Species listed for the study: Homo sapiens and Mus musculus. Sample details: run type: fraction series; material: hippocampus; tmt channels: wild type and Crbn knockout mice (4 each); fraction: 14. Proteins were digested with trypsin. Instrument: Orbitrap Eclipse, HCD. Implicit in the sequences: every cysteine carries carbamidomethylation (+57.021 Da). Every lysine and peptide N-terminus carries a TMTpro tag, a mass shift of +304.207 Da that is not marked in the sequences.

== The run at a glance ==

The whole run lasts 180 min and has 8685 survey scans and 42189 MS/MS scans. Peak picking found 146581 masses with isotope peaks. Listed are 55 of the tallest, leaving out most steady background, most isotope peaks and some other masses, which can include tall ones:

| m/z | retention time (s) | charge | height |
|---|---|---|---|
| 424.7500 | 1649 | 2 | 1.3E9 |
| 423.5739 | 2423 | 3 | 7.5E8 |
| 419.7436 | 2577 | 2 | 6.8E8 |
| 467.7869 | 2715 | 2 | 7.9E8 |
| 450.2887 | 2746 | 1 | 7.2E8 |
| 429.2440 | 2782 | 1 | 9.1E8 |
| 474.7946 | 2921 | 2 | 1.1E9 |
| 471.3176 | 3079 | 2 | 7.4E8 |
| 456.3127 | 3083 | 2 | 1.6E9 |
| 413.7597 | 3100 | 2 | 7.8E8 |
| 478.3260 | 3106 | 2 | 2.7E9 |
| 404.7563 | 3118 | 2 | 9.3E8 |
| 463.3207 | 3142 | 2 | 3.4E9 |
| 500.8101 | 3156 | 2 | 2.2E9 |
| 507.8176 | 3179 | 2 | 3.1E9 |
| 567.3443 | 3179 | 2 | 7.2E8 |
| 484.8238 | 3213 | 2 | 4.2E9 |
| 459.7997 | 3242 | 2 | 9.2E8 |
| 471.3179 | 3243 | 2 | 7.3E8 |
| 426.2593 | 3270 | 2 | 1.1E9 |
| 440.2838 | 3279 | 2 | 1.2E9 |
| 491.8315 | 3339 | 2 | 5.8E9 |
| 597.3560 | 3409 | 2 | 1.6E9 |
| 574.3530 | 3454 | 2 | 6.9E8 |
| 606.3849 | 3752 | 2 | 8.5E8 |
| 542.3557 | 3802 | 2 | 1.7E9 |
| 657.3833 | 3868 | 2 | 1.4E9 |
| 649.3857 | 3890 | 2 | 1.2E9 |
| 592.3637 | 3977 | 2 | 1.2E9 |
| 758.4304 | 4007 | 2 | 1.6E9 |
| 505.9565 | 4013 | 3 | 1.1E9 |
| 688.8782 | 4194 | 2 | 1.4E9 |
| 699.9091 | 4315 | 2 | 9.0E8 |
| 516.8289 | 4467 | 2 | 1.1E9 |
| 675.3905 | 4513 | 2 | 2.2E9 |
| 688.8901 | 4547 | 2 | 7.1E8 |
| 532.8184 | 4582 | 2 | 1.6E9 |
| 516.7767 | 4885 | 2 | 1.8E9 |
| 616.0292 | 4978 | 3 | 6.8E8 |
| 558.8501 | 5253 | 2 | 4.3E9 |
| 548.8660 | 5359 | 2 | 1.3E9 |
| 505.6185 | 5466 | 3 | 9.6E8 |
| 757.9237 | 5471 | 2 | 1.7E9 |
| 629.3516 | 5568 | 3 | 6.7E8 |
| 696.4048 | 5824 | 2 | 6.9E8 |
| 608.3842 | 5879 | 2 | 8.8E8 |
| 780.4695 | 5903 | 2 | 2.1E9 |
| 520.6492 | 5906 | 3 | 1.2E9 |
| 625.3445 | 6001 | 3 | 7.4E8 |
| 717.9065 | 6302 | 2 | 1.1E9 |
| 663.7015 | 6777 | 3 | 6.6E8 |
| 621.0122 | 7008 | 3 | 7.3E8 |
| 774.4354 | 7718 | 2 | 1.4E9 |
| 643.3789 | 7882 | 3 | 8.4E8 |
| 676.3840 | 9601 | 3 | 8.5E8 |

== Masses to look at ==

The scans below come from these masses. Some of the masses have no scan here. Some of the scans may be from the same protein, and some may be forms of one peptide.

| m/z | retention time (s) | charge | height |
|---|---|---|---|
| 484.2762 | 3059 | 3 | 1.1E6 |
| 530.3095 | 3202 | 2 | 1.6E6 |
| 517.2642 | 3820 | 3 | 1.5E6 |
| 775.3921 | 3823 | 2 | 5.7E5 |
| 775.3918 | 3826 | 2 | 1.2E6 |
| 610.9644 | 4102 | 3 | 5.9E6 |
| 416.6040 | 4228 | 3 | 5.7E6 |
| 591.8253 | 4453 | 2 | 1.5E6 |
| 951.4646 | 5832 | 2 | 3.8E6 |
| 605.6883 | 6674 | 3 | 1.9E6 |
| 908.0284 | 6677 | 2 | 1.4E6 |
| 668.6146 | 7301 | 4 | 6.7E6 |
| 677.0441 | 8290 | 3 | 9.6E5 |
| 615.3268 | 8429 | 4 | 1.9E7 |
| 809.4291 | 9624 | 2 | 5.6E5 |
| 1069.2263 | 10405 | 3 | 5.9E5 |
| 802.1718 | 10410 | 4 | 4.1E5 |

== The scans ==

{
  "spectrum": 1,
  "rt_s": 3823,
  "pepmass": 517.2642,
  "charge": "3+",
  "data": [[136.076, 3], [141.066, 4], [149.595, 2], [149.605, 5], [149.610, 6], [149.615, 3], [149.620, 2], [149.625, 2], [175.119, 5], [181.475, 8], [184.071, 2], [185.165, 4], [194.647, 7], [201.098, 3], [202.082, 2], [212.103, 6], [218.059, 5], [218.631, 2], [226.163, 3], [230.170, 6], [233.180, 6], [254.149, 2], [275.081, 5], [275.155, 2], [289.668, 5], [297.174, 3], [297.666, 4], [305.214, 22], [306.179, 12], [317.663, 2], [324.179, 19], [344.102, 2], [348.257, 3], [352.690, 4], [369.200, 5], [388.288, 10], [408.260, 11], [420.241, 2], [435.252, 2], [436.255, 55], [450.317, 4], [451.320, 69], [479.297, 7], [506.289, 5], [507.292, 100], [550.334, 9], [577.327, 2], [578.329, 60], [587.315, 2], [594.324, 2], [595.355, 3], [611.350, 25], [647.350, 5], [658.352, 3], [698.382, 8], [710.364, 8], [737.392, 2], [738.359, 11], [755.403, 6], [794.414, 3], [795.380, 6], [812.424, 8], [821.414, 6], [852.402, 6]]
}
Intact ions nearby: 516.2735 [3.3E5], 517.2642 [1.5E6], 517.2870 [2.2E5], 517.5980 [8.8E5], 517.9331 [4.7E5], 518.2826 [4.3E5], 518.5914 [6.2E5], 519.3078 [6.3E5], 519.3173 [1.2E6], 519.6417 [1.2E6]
Candidate: MAACGGSCK, confident, 99%
Fragment annotation: y1 (451.320), y1++ (226.163), y2 (611.350), y2++ (306.179), y3 (698.382), y4 (755.403), y5 (812.424), b1 (436.255), b2 (507.292), b3 (578.329), b4 (738.359), b5 (795.380), b6 (852.402), y2-NH3 (594.324), y2-NH3++ (297.666), y4-H2O (737.392), y4-H2O++ (369.200), y5-H2O (794.414), a1 (408.260), a2 (479.297), a3 (550.334), a4 (710.364), GGS-H2O internal (184.071), GGS internal (202.082), CG internal (218.059), CGG internal (275.081), tag ion (305.214)

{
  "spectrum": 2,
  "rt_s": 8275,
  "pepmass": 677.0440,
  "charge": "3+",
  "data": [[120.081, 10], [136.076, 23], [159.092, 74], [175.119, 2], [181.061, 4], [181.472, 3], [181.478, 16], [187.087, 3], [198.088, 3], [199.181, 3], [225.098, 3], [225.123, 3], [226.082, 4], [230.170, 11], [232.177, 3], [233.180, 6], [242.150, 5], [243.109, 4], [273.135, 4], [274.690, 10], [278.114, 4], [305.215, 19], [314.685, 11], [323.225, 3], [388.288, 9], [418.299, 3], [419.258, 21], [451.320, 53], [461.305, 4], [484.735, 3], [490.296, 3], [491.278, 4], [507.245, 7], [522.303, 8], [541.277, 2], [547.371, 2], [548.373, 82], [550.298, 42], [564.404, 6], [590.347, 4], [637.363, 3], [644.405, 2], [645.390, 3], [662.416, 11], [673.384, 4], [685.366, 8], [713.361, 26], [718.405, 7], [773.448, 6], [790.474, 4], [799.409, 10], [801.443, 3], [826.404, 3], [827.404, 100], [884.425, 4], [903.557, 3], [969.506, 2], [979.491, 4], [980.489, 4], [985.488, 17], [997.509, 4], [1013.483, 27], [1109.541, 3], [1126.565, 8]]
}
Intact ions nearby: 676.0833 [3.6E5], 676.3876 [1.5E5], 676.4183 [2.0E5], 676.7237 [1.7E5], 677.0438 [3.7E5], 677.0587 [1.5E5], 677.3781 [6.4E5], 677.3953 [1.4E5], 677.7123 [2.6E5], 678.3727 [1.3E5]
Candidate: NMYNWLLQNPK, confident, 99%
Fragment annotation: y1 (451.320), y2 (548.373), y2++ (274.690), y3 (662.416), y4 (790.474), y5 (903.557), b1 (419.258), b2 (550.298), b3 (713.361), b4 (827.404), b5 (1013.483), b6 (1126.565), y3-H2O (644.405), y3-NH3 (645.390), y4-NH3 (773.448), b6-NH3 (1109.541), a2 (522.303), a3 (685.366), a4 (799.409), a5 (985.488), LQ internal (242.150), QN internal (243.109), YN internal (278.114), immonium Y (136.076), immonium W (159.092), tag ion (305.215)

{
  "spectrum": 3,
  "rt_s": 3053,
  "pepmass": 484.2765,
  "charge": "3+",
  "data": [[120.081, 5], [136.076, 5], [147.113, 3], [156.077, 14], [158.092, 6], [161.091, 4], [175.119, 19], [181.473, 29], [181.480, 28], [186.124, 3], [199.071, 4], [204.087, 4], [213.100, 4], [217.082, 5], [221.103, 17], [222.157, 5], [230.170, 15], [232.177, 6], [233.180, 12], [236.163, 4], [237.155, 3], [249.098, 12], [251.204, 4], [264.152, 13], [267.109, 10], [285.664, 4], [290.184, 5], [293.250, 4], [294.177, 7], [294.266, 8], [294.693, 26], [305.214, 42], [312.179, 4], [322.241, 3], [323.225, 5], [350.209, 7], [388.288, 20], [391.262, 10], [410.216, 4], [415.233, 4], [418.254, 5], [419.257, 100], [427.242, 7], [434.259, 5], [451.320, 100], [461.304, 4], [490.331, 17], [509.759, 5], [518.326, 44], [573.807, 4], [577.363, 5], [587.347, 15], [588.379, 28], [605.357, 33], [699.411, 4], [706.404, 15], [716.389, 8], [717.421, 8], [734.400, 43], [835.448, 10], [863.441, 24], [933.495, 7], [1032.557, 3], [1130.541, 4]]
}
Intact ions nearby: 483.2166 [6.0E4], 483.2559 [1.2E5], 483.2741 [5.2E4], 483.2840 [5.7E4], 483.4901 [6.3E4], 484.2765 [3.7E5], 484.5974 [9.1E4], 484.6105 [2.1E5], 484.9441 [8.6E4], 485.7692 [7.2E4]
Candidate: NVSEEHK, confident, 99%
Fragment annotation: y1 (451.320), y2 (588.379), y2++ (294.693), y3 (717.421), y5 (933.495), y6 (1032.557), b1 (419.257), b2 (518.326), b3 (605.357), b4 (734.400), b5 (863.441), y3-H2O (699.411), y3-H2O++ (350.209), b3-H2O (587.347), b4-H2O (716.389), a1 (391.262), a2 (490.331), a3 (577.363), a4 (706.404), a5 (835.448), SE-H2O internal (199.071), SE internal (217.082), EH-H2O internal (249.098), EH internal (267.109), tag ion (305.214)

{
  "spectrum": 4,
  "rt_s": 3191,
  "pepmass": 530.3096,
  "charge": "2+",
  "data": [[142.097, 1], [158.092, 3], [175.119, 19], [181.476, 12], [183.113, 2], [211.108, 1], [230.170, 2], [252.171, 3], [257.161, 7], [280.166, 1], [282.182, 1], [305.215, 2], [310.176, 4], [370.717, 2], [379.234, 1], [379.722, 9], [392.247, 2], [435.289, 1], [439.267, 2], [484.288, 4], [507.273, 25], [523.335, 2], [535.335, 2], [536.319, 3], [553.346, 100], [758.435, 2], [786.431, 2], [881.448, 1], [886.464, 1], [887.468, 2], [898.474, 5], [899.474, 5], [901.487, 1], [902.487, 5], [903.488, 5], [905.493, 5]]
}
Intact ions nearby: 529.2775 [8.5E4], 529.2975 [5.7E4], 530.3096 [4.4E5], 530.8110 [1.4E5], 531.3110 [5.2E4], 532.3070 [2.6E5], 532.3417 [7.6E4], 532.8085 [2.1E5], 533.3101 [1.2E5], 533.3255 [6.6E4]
Candidate: unknown

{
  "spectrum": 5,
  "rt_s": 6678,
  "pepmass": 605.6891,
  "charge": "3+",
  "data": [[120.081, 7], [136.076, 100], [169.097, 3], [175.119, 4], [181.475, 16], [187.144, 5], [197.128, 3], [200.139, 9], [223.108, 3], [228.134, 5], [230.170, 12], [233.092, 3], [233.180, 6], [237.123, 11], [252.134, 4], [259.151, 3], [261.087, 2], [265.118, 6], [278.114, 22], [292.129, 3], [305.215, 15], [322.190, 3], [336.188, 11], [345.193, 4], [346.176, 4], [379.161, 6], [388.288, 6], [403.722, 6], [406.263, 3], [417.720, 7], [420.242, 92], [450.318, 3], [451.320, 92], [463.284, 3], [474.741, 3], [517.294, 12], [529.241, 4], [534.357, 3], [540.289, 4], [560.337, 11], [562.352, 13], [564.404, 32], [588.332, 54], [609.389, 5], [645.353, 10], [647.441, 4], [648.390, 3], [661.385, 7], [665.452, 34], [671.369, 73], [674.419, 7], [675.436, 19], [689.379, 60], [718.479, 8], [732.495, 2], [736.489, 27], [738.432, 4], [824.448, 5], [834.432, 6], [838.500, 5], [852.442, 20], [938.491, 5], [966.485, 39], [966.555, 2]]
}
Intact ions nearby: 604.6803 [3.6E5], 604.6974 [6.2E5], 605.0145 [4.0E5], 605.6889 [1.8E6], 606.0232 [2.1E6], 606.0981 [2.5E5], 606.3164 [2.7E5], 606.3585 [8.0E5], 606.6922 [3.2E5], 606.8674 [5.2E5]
Candidate: DPATYNIATLK, confident, 99%
Fragment annotation: y1 (451.320), y2 (564.404), y3 (665.452), y4 (736.489), b1 (420.242), b2 (517.294), b3 (588.332), b4 (689.379), b5 (852.442), b6 (966.485), y3-H2O (647.441), y4-H2O (718.479), b4-H2O (671.369), b5-H2O (834.432), a3 (560.337), a4 (661.385), a5 (824.448), a6 (938.491), PA internal (169.097), NI-CO internal (200.139), NI internal (228.134), TY-CO internal (237.123), TY internal (265.118), YN internal (278.114), TYN internal (379.161), immonium Y (136.076), tag ion (305.215)

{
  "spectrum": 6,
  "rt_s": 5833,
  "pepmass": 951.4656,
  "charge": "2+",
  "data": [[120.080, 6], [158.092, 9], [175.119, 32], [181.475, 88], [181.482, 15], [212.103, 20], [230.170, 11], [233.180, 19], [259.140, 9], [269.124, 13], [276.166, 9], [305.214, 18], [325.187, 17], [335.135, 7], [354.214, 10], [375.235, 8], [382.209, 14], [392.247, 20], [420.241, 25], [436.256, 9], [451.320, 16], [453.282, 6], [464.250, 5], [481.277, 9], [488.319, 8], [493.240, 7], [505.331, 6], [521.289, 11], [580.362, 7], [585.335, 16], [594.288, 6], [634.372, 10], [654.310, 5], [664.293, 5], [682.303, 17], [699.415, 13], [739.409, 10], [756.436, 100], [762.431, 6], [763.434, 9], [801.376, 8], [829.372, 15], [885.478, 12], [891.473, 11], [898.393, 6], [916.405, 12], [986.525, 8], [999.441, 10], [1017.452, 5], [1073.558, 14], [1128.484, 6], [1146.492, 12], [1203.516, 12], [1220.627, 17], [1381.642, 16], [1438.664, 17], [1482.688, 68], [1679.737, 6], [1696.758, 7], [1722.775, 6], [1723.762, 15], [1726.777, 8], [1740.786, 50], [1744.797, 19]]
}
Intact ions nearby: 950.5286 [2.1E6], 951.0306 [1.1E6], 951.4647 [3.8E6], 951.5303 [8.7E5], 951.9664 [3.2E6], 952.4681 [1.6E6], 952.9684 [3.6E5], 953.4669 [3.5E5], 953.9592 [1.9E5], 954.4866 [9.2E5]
Candidate: none found

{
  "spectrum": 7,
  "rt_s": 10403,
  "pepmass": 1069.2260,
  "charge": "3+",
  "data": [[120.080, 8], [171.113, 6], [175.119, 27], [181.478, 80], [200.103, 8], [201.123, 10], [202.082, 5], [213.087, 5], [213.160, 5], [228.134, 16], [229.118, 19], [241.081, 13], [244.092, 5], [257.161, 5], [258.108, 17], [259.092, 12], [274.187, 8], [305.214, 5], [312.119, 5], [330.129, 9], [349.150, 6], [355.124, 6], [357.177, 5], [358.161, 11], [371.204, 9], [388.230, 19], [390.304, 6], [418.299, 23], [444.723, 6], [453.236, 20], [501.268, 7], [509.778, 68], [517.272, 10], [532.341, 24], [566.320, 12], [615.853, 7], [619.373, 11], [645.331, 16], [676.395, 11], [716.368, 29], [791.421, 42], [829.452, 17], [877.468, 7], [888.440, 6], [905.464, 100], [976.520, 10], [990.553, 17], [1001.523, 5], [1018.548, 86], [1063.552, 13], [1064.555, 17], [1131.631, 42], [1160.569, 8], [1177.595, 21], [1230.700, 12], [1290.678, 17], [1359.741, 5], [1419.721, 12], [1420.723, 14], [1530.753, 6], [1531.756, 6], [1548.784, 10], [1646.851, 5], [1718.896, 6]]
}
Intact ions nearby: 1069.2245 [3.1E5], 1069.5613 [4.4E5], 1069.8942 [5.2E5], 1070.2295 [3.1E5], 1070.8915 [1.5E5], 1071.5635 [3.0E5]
Candidate: LNSGDNLIVEEAVQELNSFLAQENVR, confident, 99%
Fragment annotation: y1 (175.119), y2 (274.187), y3 (388.230), y4 (517.272), y5 (645.331), y6 (716.368), y7 (829.452), y8 (976.520), y9 (1063.552), y10 (1177.595), y11 (1290.678), y12 (1419.721), y14 (1646.851), b1 (418.299), b2 (532.341), b3 (619.373), b4 (676.395), b5 (791.421), b6 (905.464), b7 (1018.548), b8 (1131.631), b9 (1230.700), b10 (1359.741), y2-NH3 (257.161), y3-NH3 (371.204), y10-NH3 (1160.569), y13-NH3 (1530.753), b6-NH3 (888.440), b7-NH3 (1001.523), a1 (390.304), a6 (877.468), a7 (990.553), AV internal (171.113), AQ internal (200.103), VE-CO internal (201.123), NS internal (202.082), IV internal (213.160), NL internal (228.134), VE internal (229.118), EE-H2O internal (241.081), EN internal (244.092), QE internal (258.108), EE internal (259.092), EEA-H2O internal (312.119), EEA internal (330.129), NSF internal (349.150), VQE internal (357.177), VEE internal (358.161), immonium F (120.080), tag ion (305.214), y9 isotope (1064.555), y12 isotope (1420.723), y13-NH3 isotope (1531.756)

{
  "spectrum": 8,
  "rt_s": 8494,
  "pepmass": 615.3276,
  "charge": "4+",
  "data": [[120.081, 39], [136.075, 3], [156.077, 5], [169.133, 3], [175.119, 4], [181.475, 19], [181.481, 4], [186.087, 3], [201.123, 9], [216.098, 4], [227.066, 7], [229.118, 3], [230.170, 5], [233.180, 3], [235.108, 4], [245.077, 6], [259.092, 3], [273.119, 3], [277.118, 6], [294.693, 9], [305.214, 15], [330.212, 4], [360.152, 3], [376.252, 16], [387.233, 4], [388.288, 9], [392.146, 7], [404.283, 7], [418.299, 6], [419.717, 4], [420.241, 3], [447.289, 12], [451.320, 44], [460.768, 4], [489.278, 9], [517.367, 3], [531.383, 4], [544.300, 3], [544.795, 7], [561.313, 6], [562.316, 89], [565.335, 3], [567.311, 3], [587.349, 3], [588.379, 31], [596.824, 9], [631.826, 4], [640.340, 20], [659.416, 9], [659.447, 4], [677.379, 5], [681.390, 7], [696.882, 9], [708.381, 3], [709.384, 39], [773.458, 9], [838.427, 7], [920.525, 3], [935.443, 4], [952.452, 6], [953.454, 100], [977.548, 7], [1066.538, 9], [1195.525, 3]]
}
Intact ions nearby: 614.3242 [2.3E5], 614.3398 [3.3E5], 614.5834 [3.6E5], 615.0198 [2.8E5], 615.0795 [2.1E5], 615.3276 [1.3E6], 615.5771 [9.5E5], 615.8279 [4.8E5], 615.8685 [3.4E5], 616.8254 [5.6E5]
Candidate: AADFEDLLSSQGFNAHK, confident, 99%
Fragment annotation: y1 (451.320), y2 (588.379), y2++ (294.693), y3 (659.416), y3++ (330.212), y4 (773.458), y4++ (387.233), y5 (920.525), y5++ (460.768), y6 (977.548), y6++ (489.278), y8++ (596.824), y9++ (640.340), y10++ (696.882), b1 (376.252), b2 (447.289), b3 (562.316), b4 (709.384), b5 (838.427), b6 (953.454), b7 (1066.538), y7-NH3++ (544.795), y9-NH3++ (631.826), b3-H2O (544.300), b6-H2O (935.443), a4 (681.390), QG internal (186.087), LS internal (201.123), SQ internal (216.098), ED-H2O internal (227.066), DL internal (229.118), ED internal (245.077), SQG internal (273.119), FE internal (277.118), SSQG internal (360.152), DFE internal (392.146), immonium F (120.081), tag ion (305.214)

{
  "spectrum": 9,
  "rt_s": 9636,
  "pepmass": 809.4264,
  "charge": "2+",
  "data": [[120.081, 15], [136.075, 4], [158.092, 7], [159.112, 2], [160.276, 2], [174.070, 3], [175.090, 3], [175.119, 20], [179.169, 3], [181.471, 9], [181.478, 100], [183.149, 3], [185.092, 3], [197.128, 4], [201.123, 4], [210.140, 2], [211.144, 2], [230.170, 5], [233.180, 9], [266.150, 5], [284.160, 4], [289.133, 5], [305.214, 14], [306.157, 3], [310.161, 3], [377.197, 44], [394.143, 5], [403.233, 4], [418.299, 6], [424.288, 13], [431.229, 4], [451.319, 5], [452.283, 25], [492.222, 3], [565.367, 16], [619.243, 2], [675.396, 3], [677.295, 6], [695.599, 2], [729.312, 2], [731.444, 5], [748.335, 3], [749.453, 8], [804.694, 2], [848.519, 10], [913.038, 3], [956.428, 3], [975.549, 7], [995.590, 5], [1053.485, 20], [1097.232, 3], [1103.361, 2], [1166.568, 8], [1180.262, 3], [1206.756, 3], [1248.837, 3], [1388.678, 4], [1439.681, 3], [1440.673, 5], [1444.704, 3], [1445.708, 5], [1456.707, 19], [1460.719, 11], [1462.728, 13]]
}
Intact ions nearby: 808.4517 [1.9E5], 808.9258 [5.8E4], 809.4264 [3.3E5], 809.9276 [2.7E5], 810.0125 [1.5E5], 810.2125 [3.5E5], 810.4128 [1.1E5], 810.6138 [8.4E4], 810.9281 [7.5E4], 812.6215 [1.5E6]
Candidate: FLPSVFMDAMR, confident, 99%
Fragment annotation: y1 (175.119), y2 (306.157), y3 (377.197), y4 (492.222), y8 (956.428), y9 (1053.485), y10 (1166.568), b1 (452.283), b2 (565.367), b4 (749.453), b5 (848.519), b6 (995.590), y1-NH3 (158.092), y2-NH3 (289.133), b4-H2O (731.444), a1 (424.288), PSV-H2O internal (266.150), PSV internal (284.160), FMD internal (394.143), PSVF internal (431.229), PSVFMD internal (677.295), immonium F (120.081), tag ion (305.214)

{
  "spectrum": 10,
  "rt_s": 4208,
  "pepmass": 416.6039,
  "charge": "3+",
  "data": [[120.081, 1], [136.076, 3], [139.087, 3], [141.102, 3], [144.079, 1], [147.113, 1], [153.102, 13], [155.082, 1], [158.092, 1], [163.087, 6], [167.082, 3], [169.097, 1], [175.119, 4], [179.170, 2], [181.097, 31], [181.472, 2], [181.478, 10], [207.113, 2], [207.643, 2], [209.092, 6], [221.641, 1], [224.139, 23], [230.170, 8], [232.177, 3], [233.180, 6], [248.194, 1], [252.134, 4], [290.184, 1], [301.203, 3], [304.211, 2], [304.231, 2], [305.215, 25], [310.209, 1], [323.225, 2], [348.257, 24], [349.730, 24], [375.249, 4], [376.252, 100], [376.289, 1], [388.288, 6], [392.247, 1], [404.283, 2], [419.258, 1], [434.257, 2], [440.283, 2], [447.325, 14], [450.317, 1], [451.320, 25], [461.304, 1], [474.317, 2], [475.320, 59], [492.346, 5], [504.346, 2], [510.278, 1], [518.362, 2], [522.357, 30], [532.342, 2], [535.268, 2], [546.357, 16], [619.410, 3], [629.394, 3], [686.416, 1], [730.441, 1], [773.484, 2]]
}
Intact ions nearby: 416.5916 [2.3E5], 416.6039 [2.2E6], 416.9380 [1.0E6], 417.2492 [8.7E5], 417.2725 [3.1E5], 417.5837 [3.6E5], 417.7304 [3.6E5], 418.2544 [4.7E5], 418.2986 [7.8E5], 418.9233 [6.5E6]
Candidate: none found

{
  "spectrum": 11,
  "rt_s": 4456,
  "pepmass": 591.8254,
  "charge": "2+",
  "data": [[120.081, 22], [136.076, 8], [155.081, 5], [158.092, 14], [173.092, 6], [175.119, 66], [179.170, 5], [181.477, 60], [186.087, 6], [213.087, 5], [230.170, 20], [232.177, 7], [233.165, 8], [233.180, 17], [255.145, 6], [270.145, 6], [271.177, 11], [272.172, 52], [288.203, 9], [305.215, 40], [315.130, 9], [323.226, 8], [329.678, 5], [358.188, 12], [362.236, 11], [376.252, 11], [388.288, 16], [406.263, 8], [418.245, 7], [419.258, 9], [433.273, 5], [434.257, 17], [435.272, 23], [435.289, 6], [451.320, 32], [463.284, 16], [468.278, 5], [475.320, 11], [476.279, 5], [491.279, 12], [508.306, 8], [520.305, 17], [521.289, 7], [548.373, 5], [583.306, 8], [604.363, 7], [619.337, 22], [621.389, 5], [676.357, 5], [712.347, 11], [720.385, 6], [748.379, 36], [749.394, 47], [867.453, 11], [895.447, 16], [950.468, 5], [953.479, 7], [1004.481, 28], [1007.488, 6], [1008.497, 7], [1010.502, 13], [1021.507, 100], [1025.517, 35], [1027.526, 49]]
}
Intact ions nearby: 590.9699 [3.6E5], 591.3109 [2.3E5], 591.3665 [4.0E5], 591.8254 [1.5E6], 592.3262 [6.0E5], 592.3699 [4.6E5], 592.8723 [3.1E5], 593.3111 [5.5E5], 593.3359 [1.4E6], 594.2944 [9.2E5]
Candidate: EGQEFLR, confident, 99%
Fragment annotation: y1 (175.119), y2 (288.203), y3 (435.272), y6 (749.394), b1 (434.257), b2 (491.279), b3 (619.337), b4 (748.379), b5 (895.447), y1-NH3 (158.092), y2-NH3 (271.177), y3-NH3 (418.245), a1 (406.263), a2 (463.284), a4 (720.385), a5 (867.453), GQE internal (315.130), immonium F (120.081), tag ion (305.215)

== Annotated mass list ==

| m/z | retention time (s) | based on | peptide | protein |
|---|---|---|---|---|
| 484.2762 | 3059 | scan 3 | NVSEEHK | Naa25 |
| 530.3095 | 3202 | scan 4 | unlabelled | - |
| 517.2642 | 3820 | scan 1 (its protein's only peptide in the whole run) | MAACGGSCK | Dtx3 (rests on one peptide) |
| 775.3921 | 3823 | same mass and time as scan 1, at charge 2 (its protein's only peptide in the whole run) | MAACGGSCK | Dtx3 (rests on one peptide) |
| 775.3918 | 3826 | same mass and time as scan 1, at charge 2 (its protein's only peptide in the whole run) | MAACGGSCK | Dtx3 (rests on one peptide) |
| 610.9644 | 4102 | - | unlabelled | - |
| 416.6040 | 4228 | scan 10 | unlabelled | - |
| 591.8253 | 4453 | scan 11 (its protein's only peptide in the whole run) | EGQEFLR | Usp34 (rests on one peptide) |
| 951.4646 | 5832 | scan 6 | unlabelled | - |
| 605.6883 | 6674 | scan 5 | DPATYNIATLK | DNAJC13 |
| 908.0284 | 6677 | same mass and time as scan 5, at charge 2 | DPATYNIATLK | DNAJC13 |
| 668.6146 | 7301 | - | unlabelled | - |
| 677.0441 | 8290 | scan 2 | NMYNWLLQNPK | Dnajc6 |
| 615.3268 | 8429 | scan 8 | AADFEDLLSSQGFNAHK | Dnajc6 |
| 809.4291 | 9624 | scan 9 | FLPSVFMDAMR | DNAJC13 |
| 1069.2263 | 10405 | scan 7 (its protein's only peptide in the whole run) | LNSGDNLIVEEAVQELNSFLAQENVR | Rnf20 (rests on one peptide) |
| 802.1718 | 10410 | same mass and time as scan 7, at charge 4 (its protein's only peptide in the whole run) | LNSGDNLIVEEAVQELNSFLAQENVR | Rnf20 (rests on one peptide) |

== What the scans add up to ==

- Scans 2 and 8: 2 peptides of Auxilin (Dnajc6, Q80TZ3). These scans cover residues 172-182 and 804-820 of its 938 residues.
- Scans 5 and 9: 2 peptides of DnaJ homolog subfamily C member 13 (DNAJC13, O75165, Homo sapiens). These scans cover residues 266-276 and 1899-1909 of its 2243 residues.